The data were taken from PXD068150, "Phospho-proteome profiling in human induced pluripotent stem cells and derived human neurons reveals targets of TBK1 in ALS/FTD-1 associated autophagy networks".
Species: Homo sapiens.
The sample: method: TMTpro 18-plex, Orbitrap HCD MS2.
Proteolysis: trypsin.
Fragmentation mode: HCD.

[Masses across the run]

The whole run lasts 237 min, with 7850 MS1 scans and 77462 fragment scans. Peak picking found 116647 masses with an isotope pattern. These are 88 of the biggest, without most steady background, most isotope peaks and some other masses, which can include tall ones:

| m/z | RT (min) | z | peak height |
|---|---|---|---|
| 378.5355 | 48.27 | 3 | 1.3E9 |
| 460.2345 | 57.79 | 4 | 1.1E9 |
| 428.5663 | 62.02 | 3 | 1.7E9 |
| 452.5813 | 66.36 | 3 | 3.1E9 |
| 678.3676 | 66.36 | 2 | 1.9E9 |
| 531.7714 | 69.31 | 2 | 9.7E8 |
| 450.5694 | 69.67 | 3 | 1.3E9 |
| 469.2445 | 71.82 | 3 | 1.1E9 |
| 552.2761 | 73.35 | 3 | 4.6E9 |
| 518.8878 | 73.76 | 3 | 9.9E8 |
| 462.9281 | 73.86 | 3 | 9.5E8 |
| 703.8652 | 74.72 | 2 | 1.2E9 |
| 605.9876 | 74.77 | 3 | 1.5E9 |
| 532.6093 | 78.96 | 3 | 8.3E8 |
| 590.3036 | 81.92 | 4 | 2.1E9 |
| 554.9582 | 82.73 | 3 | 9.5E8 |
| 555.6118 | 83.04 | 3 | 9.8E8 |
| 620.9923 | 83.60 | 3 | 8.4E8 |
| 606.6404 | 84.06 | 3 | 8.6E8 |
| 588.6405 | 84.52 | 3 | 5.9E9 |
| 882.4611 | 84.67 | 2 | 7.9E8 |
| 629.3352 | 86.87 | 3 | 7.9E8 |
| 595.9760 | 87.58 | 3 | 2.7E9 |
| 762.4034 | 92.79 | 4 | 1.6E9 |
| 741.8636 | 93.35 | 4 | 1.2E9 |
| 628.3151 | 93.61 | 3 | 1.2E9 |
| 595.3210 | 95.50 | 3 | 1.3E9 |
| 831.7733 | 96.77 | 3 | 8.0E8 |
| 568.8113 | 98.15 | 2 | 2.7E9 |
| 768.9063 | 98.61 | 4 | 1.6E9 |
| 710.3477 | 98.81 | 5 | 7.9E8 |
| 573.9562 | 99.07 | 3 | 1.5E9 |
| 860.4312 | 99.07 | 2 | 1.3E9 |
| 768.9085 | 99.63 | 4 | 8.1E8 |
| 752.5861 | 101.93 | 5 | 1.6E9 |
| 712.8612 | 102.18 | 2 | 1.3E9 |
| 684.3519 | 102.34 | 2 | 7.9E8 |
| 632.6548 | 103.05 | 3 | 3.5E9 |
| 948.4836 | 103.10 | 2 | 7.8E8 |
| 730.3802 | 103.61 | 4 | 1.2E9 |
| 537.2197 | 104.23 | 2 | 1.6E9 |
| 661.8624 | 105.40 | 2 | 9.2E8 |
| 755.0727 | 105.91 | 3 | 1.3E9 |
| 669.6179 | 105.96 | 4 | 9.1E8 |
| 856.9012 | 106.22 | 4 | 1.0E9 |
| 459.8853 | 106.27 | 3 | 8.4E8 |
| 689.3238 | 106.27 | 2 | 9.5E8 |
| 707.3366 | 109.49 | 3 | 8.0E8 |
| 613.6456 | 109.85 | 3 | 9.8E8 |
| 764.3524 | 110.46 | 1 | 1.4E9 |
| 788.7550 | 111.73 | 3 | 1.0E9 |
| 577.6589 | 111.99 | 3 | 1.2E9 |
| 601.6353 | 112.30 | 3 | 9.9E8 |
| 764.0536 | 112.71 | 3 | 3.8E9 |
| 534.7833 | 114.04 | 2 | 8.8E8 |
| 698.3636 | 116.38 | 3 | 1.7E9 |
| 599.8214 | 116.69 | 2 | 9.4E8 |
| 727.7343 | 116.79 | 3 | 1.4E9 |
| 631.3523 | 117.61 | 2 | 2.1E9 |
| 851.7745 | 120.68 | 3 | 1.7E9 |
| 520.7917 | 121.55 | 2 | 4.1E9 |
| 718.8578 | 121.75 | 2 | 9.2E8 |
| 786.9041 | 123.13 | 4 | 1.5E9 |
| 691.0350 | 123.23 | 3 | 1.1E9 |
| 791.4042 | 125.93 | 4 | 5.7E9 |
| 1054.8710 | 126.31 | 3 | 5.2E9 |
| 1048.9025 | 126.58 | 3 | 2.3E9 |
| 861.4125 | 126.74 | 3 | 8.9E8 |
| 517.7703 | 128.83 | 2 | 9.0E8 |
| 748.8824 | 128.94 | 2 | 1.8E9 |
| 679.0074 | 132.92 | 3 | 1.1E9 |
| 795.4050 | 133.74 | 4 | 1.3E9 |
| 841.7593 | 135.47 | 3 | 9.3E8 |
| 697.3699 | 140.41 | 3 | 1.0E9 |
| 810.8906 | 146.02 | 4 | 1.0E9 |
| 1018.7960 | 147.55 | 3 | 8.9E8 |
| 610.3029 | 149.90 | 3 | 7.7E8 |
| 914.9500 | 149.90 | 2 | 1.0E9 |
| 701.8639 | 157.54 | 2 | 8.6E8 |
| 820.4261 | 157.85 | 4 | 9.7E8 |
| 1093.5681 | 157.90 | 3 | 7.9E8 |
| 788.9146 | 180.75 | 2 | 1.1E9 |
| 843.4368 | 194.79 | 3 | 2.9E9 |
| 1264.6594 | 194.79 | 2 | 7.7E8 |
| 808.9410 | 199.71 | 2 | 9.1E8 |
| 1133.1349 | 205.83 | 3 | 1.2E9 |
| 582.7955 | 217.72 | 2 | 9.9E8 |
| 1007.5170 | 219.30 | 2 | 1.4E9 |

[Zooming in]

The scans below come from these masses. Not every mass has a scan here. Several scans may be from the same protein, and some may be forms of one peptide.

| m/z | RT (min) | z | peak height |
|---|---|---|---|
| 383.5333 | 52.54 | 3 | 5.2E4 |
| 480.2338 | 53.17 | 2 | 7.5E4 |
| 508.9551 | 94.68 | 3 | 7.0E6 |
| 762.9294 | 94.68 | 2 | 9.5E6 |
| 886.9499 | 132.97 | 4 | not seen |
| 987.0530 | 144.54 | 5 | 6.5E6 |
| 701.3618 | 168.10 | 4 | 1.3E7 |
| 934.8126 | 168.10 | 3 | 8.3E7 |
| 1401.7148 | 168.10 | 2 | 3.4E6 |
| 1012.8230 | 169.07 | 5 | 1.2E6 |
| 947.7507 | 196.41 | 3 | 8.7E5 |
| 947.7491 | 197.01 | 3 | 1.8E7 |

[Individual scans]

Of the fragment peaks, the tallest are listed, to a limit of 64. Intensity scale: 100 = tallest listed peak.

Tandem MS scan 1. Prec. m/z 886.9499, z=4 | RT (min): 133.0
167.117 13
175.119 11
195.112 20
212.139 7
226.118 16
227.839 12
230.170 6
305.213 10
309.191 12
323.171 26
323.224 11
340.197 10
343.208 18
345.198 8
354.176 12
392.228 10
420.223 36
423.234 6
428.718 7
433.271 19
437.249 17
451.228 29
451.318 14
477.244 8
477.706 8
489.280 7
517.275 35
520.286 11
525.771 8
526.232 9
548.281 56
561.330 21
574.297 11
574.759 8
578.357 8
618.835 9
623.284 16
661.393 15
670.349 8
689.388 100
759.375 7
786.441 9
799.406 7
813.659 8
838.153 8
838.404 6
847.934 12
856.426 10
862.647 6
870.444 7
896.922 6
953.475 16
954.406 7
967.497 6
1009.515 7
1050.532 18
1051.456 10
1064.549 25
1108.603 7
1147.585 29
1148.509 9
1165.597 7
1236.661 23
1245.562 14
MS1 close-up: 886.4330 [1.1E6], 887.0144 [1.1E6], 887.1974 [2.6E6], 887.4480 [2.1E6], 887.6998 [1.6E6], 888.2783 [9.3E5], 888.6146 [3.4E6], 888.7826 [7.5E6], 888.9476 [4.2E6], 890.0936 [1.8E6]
Peptide call: (+304.21)-QQQPPPQQPPPPQPPPQQPPPPPSYS(+79.97)PAR (85%); or (+304.21)-QQQPPPQQPPPPQPPPQQPPPPPS(+79.97)YSPAR (10%)
The doubt is over which residue is modified.
From: Heterogeneous nuclear ribonucleoprotein U-like protein 1 (HNRNPUL1, Q9BUJ2)
Marked peaks for the first candidate:
| m/z | ion |
|---|---|
| 175.12 | y1 |
| 343.21 | y3 |
| 954.41 | y8 |
| 477.71 | y8²⁺ |
| 1051.46 | y9 |
| 526.23 | y9²⁺ |
| 1148.51 | y10 |
| 574.76 | y10²⁺ |
| 1245.56 | y11 |
| 623.28 | y11²⁺ |
| 896.92 | y16²⁺ |
| 433.27 | b1 |
| 561.33 | b2 |
| 689.39 | b3 |
| 786.44 | b4 |
| 1108.60 | b7 |
| 1236.66 | b8 |
| 759.38 | y7-H3PO4 |
| 856.43 | y8-H3PO4 |
| 428.72 | y8-H3PO4²⁺ |
| 953.48 | y9-H3PO4 |
| 477.24 | y9-H3PO4²⁺ |
| 1050.53 | y10-H3PO4 |
| 525.77 | y10-H3PO4²⁺ |
| 1147.59 | y11-H3PO4 |
| 574.30 | y11-H3PO4²⁺ |
| 799.41 | y15-H3PO4²⁺ |
| 847.93 | y16-H3PO4²⁺ |
| 661.39 | a3 |
| 167.12 | int(PP-CO) |
| 195.11 | int(PP) |
| 226.12 | int(QP) |
| 323.17 | int(QPP) |
| 354.18 | int(QQP) |
| 420.22 | int(QPPP) |
| 451.23 | int(QQPP) |
| 517.28 | int(PPPPQ) |
| 548.28 | int(PPPQQ) |
| 305.21 | tag ion |

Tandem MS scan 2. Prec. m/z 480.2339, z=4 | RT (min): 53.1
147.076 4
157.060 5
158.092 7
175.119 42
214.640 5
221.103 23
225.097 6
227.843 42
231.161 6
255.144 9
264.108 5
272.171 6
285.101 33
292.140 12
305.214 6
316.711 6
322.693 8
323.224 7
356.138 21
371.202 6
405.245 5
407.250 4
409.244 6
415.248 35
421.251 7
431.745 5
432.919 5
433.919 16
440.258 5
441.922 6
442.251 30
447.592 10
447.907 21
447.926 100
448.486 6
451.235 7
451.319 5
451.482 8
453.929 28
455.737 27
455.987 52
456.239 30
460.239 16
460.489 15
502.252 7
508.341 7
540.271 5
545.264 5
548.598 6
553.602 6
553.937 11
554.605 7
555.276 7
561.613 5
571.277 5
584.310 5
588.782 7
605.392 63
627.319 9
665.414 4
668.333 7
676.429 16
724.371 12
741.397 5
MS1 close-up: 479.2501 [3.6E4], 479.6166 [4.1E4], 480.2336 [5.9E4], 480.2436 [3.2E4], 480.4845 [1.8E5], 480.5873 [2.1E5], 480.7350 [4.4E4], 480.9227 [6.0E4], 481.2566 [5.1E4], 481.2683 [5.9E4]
Peptide call: (+304.21)-RNS(+79.97)SSSSSPSERPR (70%); or (+304.21)-RNSSSSSS(+79.97)PSERPR (10%); or (+304.21)-RNSS(+79.97)SSSSPSERPR (10%)
The doubt is over which residue is modified.
From: Echinoderm microtubule-associated protein-like 3 (EML3, Q32P44)
Marked peaks for the first candidate:
| m/z | ion |
|---|---|
| 175.12 | y1 |
| 272.17 | y2 |
| 214.64 | y3²⁺ |
| 741.40 | y6 |
| 371.20 | y6²⁺ |
| 545.26 | y10²⁺ |
| 588.78 | y11²⁺ |
| 231.16 | b1²⁺ |
| 158.09 | y1-NH3 |
| 255.14 | y2-NH3 |
| 627.32 | y5-NH3 |
| 724.37 | y6-NH3 |
| 322.69 | b3-H3PO4²⁺ |
| 540.27 | b8-H3PO4²⁺ |
| 455.74 | prec-H3PO4⁴⁺ |
| 305.21 | tag ion |
| 455.99 | prec-H3PO4⁴⁺ iso1 |
| 456.24 | prec-H3PO4⁴⁺ iso2 |

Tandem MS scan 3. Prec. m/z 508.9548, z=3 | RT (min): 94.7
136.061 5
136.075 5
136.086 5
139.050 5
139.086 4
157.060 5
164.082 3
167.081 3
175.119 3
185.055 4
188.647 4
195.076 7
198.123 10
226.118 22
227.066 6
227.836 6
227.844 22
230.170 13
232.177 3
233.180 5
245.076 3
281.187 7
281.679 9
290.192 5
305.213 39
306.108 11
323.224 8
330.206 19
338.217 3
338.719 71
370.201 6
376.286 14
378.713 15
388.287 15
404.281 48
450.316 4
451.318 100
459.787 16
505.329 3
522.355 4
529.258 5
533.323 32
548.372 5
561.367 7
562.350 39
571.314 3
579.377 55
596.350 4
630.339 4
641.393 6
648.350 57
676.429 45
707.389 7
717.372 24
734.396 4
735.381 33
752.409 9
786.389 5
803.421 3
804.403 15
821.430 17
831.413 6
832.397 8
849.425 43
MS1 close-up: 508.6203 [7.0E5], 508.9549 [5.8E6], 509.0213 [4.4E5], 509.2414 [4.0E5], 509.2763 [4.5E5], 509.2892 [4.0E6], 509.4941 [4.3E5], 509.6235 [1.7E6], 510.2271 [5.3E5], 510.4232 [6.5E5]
Peptide call: (+304.21)-VEDSNPQK(+304.21) (99%)
From: Thymocyte nuclear protein 1 (THYN1, Q9P016)
Marked peaks:
| m/z | ion |
|---|---|
| 451.32 | y1 |
| 579.38 | y2 |
| 290.19 | y2²⁺ |
| 676.43 | y3 |
| 338.72 | y3²⁺ |
| 404.28 | b1 |
| 533.32 | b2 |
| 648.35 | b3 |
| 735.38 | b4 |
| 849.43 | b5 |
| 561.37 | y2-H2O |
| 562.35 | y2-NH3 |
| 281.68 | y2-NH3²⁺ |
| 330.21 | y3-NH3²⁺ |
| 630.34 | b3-H2O |
| 717.37 | b4-H2O |
| 831.41 | b5-H2O |
| 832.40 | b5-NH3 |
| 376.29 | a1 |
| 505.33 | a2 |
| 707.39 | a4 |
| 821.43 | a5 |
| 198.12 | int(PQ-CO) |
| 226.12 | int(PQ) |
| 227.07 | int(ED-H2O) |
| 245.08 | int(ED) |
| 305.21 | tag ion |

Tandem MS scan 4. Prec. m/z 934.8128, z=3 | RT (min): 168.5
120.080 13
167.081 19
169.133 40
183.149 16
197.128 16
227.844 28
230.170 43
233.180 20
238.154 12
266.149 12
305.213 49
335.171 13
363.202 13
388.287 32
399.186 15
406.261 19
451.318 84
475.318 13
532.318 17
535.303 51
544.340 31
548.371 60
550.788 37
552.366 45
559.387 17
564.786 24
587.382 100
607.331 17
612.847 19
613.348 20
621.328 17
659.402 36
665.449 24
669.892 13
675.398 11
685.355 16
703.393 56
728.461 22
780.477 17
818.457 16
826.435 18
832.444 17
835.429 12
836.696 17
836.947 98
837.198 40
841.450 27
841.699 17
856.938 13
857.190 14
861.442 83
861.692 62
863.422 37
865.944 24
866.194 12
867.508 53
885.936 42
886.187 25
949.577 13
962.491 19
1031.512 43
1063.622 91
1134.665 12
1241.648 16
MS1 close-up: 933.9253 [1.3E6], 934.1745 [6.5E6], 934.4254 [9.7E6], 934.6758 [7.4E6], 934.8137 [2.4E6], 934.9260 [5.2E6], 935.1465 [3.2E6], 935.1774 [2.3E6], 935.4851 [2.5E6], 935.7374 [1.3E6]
Peptide call: (+304.21)-TEPAC(+57.02)VS(+79.97)PIQNSAPVSDLTK(+304.21) (99%)
From: Zinc finger protein basonuclin-2 (BNC2, Q6ZN30)
Marked peaks:
| m/z | ion |
|---|---|
| 451.32 | y1 |
| 552.37 | y2 |
| 665.45 | y3 |
| 780.48 | y4 |
| 867.51 | y5 |
| 1063.62 | y7 |
| 532.32 | y7²⁺ |
| 1134.67 | y8 |
| 406.26 | b1 |
| 535.30 | b2 |
| 703.39 | b4 |
| 863.42 | b5 |
| 962.49 | b6 |
| 1031.51 | b7-H3PO4 |
| 1241.65 | b9-H3PO4 |
| 675.40 | a4 |
| 835.43 | a5 |
| 399.19 | int(PVSD) |
| 305.21 | tag ion |

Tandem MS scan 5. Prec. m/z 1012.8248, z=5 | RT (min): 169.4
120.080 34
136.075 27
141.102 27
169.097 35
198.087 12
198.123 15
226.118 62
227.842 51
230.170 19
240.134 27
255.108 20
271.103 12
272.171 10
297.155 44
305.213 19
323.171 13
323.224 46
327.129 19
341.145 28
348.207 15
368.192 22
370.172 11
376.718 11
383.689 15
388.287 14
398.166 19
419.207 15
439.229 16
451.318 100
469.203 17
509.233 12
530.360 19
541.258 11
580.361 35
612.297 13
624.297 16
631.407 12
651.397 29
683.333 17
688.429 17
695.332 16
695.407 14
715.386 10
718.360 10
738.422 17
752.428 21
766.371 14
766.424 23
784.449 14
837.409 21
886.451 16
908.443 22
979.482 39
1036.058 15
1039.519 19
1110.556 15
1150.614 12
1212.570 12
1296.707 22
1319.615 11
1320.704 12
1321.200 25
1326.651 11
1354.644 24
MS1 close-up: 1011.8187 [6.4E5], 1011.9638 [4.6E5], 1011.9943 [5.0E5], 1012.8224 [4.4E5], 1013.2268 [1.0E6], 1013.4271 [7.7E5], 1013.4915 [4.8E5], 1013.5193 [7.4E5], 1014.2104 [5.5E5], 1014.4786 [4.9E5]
Peptide call: unidentified

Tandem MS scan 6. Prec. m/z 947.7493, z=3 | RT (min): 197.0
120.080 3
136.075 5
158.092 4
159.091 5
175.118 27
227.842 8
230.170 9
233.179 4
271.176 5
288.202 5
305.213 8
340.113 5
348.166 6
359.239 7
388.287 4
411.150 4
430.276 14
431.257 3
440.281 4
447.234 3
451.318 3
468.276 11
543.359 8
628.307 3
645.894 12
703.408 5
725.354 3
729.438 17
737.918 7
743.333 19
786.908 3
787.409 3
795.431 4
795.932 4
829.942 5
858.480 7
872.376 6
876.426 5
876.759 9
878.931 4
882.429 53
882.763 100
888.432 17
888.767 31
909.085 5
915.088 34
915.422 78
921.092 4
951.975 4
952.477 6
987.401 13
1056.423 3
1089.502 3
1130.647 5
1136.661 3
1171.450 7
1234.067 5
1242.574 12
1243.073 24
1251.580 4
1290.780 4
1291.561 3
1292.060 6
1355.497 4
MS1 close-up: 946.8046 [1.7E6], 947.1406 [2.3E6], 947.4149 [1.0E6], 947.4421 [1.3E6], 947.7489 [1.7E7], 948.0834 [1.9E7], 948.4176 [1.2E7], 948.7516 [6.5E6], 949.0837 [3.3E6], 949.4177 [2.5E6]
Peptide call: (+304.21)-YC(+57.02)DEDS(+79.97)DS(+79.97)DK(+304.21)EWIAALR (99%)
From: E3 ubiquitin-protein ligase Praja-1 (PJA1, Q8NG27)
Marked peaks:
| m/z | ion |
|---|---|
| 175.12 | y1 |
| 288.20 | y2 |
| 359.24 | y3 |
| 430.28 | y4 |
| 543.36 | y5 |
| 729.44 | y6 |
| 858.48 | y7 |
| 1290.78 | y8 |
| 645.89 | y8²⁺ |
| 703.41 | y9²⁺ |
| 786.91 | y10²⁺ |
| 468.28 | b1 |
| 628.31 | b2 |
| 743.33 | b3 |
| 872.38 | b4 |
| 987.40 | b5 |
| 158.09 | y1-NH3 |
| 271.18 | y2-NH3 |
| 737.92 | y10-H3PO4²⁺ |
| 795.43 | y11-H3PO4²⁺ |
| 878.93 | y12-H3PO4²⁺ |
| 1056.42 | b6-H3PO4 |
| 1171.45 | b7-H3PO4 |
| 440.28 | a1 |
| 915.09 | prec-H3PO4³⁺ |
| 136.08 | imm(Y) |
| 159.09 | imm(W) |
| 305.21 | tag ion |
| 787.41 | y10²⁺ iso1 |
| 795.93 | y11-H3PO4²⁺ iso1 |
| 915.42 | prec-H3PO4³⁺ iso1 |

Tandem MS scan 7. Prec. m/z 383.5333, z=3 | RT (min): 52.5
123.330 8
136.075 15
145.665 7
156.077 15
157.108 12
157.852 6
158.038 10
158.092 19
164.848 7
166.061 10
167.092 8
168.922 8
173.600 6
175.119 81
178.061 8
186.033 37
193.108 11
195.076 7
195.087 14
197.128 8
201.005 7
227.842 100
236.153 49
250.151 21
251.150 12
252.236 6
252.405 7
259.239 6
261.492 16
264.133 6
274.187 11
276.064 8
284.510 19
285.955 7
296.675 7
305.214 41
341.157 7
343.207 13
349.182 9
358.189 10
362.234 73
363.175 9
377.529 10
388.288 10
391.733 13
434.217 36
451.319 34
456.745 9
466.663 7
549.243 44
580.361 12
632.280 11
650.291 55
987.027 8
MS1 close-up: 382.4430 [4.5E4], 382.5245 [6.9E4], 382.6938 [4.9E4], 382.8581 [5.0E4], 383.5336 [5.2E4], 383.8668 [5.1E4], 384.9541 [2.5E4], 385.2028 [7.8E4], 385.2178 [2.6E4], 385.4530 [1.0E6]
Peptide call: (+304.21)-GHTDC(+57.02)VR (90%)
From: Echinoderm microtubule-associated protein-like 3 (EML3, Q32P44) (or a close relative)
Marked peaks:
| m/z | ion |
|---|---|
| 175.12 | y1 |
| 274.19 | y2 |
| 434.22 | y3 |
| 549.24 | y4 |
| 650.29 | y5 |
| 362.23 | b1 |
| 250.15 | b2²⁺ |
| 358.19 | b4²⁺ |
| 157.11 | y1-H2O |
| 158.09 | y1-NH3 |
| 632.28 | y5-H2O |
| 349.18 | b4-H2O²⁺ |
| 377.53 | prec-H2O³⁺ |
| 305.21 | tag ion |

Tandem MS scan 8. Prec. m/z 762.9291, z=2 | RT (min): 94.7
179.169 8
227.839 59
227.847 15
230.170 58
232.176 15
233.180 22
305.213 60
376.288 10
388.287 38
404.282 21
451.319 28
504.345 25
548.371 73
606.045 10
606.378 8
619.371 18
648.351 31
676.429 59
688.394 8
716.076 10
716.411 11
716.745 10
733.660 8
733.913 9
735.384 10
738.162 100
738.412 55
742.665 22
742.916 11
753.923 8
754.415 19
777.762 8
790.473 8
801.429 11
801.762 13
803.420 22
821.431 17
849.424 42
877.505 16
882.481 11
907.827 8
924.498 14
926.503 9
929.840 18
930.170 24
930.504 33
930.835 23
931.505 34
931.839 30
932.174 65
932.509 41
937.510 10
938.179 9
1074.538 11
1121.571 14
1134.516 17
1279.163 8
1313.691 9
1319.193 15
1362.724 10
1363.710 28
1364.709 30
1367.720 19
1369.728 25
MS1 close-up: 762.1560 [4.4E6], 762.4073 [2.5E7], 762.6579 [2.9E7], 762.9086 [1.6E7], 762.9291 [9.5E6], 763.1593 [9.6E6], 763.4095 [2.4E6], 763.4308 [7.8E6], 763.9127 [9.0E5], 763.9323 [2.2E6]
The same neutral mass as scan 3, in a different charge state and at about the same time. Recurring here: scan 3's b1, b3, b4, b5, y1 and y3.
Peptide call: (+304.21)-VEDSNPQK(+304.21) (99%)
From: Thymocyte nuclear protein 1 (THYN1, Q9P016)
Marked peaks:
| m/z | ion |
|---|---|
| 451.32 | y1 |
| 676.43 | y3 |
| 790.47 | y4 |
| 877.51 | y5 |
| 1121.57 | y7 |
| 404.28 | b1 |
| 648.35 | b3 |
| 735.38 | b4 |
| 849.42 | b5 |
| 1074.54 | b7 |
| 376.29 | a1 |
| 821.43 | a5 |
| 753.92 | prec-H2O²⁺ |
| 754.42 | prec-NH3²⁺ |
| 305.21 | tag ion |

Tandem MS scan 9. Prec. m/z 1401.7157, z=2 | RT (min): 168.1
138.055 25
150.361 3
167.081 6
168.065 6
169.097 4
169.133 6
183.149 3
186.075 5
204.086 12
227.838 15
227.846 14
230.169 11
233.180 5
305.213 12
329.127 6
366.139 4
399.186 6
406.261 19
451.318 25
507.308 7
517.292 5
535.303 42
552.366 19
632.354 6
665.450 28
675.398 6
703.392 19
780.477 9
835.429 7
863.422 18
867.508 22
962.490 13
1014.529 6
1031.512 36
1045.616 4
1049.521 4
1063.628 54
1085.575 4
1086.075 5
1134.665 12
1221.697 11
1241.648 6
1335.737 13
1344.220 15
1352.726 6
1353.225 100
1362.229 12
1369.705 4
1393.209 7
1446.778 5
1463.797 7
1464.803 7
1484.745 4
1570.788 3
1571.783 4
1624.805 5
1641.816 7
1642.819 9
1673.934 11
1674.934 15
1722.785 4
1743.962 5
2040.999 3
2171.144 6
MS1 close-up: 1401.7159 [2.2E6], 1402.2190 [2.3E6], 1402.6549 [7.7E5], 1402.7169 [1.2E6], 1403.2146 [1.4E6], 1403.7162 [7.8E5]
Same neutral mass as scan 4, at another charge and at about the same time. The peaks in common include that scan's b6, y1, y2, y3, y4, y5, y7 and y8.
Peptide call: (+304.21)-TEPAC(+57.02)VS(+79.97)PIQNSAPVSDLTK(+304.21) (99%)
From: Zinc finger protein basonuclin-2 (BNC2, Q6ZN30)
Marked peaks:
| m/z | ion |
|---|---|
| 451.32 | y1 |
| 552.37 | y2 |
| 665.45 | y3 |
| 780.48 | y4 |
| 867.51 | y5 |
| 1063.63 | y7 |
| 1134.67 | y8 |
| 1221.70 | y9 |
| 1335.74 | y10 |
| 1463.80 | y11 |
| 1673.93 | y13 |
| 406.26 | b1 |
| 535.30 | b2 |
| 632.35 | b3 |
| 703.39 | b4 |
| 863.42 | b5 |
| 962.49 | b6 |
| 1045.62 | y7-H2O |
| 1446.78 | y11-NH3 |
| 1085.58 | y18-H3PO4²⁺ |
| 517.29 | b2-H2O |
| 1031.51 | b7-H3PO4 |
| 1241.65 | b9-H3PO4 |
| 1369.71 | b10-H3PO4 |
| 1570.79 | b12-H3PO4 |
| 1641.82 | b13-H3PO4 |
| 507.31 | a2 |
| 675.40 | a4 |
| 835.43 | a5 |
| 1352.73 | prec-H3PO4²⁺ |
| 1393.21 | prec-NH3²⁺ |
| 169.10 | int(PA) |
| 329.13 | int(PAC(+57.02)) |
| 399.19 | int(PVSD) |
| 305.21 | tag ion |
| 1086.08 | y18-H3PO4²⁺ iso1 |
| 1464.80 | y11 iso1 |
| 1571.78 | b12-H3PO4 iso1 |
| 1642.82 | b13-H3PO4 iso1 |
| 1674.93 | y13 iso1 |

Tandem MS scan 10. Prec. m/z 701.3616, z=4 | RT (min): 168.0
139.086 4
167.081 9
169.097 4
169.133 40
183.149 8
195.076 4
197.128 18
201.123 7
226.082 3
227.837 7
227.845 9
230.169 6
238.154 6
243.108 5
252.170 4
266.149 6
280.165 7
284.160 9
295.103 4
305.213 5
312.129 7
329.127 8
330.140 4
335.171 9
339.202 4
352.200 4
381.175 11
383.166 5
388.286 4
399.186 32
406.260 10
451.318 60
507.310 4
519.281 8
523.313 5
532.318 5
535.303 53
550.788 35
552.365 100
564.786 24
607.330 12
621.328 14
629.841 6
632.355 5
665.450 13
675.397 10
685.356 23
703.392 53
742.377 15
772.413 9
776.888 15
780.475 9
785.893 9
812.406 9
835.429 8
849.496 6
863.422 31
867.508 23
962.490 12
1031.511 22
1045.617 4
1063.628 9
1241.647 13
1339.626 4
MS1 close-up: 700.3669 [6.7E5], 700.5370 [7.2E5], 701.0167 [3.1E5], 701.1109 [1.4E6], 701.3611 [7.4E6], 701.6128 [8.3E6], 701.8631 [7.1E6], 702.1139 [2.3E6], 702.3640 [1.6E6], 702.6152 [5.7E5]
Same neutral mass as scan 9, in a different charge state and at about the same time. The peaks in common include scan 9's b5, b6, y1, y2, y3, y4, y5 and y7.
Peptide call: (+304.21)-TEPAC(+57.02)VS(+79.97)PIQNSAPVSDLTK(+304.21) (99%)
From: Zinc finger protein basonuclin-2 (BNC2, Q6ZN30)
Marked peaks:
| m/z | ion |
|---|---|
| 451.32 | y1 |
| 552.37 | y2 |
| 665.45 | y3 |
| 780.48 | y4 |
| 867.51 | y5 |
| 1063.63 | y7 |
| 532.32 | y7²⁺ |
| 406.26 | b1 |
| 535.30 | b2 |
| 632.36 | b3 |
| 703.39 | b4 |
| 863.42 | b5 |
| 962.49 | b6 |
| 1339.63 | b9 |
| 849.50 | y5-H2O |
| 1045.62 | y7-H2O |
| 523.31 | y7-H2O²⁺ |
| 1031.51 | b7-H3PO4 |
| 1241.65 | b9-H3PO4 |
| 507.31 | a2 |
| 675.40 | a4 |
| 835.43 | a5 |
| 169.10 | int(PA) |
| 169.13 | int(PV-CO) |
| 197.13 | int(PV) |
| 243.11 | int(QN) |
| 266.15 | int(PVS-H2O) |
| 284.16 | int(PVS) |
| 312.13 | int(QNS-H2O) |
| 329.13 | int(PAC(+57.02)) |
| 330.14 | int(QNS) |
| 339.20 | int(PIQ) |
| 399.19 | int(PVSD) |
| 305.21 | tag ion |

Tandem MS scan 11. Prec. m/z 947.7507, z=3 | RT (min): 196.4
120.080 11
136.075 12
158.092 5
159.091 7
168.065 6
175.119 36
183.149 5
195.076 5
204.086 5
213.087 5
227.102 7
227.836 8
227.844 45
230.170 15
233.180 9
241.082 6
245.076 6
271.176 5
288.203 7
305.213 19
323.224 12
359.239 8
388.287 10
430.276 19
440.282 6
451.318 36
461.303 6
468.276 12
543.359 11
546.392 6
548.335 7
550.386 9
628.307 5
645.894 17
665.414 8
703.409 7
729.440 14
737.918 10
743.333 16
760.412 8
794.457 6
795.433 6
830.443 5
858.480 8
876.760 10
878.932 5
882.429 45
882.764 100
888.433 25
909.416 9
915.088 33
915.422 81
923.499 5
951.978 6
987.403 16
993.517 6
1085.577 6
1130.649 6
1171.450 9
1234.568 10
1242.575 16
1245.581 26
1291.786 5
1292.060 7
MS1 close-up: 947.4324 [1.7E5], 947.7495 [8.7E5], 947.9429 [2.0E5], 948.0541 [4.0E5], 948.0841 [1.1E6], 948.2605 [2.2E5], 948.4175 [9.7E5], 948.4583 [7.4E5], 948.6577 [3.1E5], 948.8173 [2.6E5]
The same precursor as scan 6. Shared peaks include that scan's y2, y3, y4, y5, y6, y7, y8²⁺ and y9²⁺.
Peptide call: (+304.21)-YC(+57.02)DEDS(+79.97)DS(+79.97)DK(+304.21)EWIAALR (99%)
From: E3 ubiquitin-protein ligase Praja-1 (PJA1, Q8NG27)
Marked peaks:
| m/z | ion |
|---|---|
| 175.12 | y1 |
| 288.20 | y2 |
| 359.24 | y3 |
| 430.28 | y4 |
| 543.36 | y5 |
| 729.44 | y6 |
| 858.48 | y7 |
| 645.89 | y8²⁺ |
| 703.41 | y9²⁺ |
| 468.28 | b1 |
| 628.31 | b2 |
| 743.33 | b3 |
| 987.40 | b5 |
| 158.09 | y1-NH3 |
| 271.18 | y2-NH3 |
| 737.92 | y10-H3PO4²⁺ |
| 795.43 | y11-H3PO4²⁺ |
| 878.93 | y12-H3PO4²⁺ |
| 1171.45 | b7-H3PO4 |
| 440.28 | a1 |
| 915.09 | prec-H3PO4³⁺ |
| 136.08 | imm(Y) |
| 159.09 | imm(W) |
| 305.21 | tag ion |
| 915.42 | prec-H3PO4³⁺ iso1 |

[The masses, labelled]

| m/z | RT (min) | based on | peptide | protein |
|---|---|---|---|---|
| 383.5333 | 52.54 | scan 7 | (+304.21)-GHTDC(+57.02)VR | EML3 (or a close relative) |
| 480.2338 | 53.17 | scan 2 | (+304.21)-RNS(+79.97)SSSSSPSERPR (site uncertain) | EML3 |
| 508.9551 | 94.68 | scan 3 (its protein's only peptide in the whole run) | (+304.21)-VEDSNPQK(+304.21) | THYN1 (rests on one peptide) |
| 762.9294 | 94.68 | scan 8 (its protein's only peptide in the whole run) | (+304.21)-VEDSNPQK(+304.21) | THYN1 (rests on one peptide) |
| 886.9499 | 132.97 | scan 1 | (+304.21)-QQQPPPQQPPPPQPPPQQPPPPPSYS(+79.97)PAR (site uncertain) | HNRNPUL1 |
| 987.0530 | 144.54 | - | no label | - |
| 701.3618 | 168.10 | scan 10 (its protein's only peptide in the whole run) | (+304.21)-TEPAC(+57.02)VS(+79.97)PIQNSAPVSDLTK(+304.21) | BNC2 (rests on one peptide) |
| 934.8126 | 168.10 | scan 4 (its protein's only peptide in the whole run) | (+304.21)-TEPAC(+57.02)VS(+79.97)PIQNSAPVSDLTK(+304.21) | BNC2 (rests on one peptide) |
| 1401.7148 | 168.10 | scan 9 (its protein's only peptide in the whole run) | (+304.21)-TEPAC(+57.02)VS(+79.97)PIQNSAPVSDLTK(+304.21) | BNC2 (rests on one peptide) |
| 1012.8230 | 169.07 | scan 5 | no label | - |
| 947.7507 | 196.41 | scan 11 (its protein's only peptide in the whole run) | (+304.21)-YC(+57.02)DEDS(+79.97)DS(+79.97)DK(+304.21)EWIAALR | PJA1 (rests on one peptide) |
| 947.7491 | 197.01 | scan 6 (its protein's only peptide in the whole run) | (+304.21)-YC(+57.02)DEDS(+79.97)DS(+79.97)DK(+304.21)EWIAALR | PJA1 (rests on one peptide) |

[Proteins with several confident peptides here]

- Scans 2 and 7: 2 peptides of Echinoderm microtubule-associated protein-like 3 (EML3, Q32P44). These scans cover residues 154-167 and 303-309 of its 896 residues. 1 of the peptides could also come from a close relative.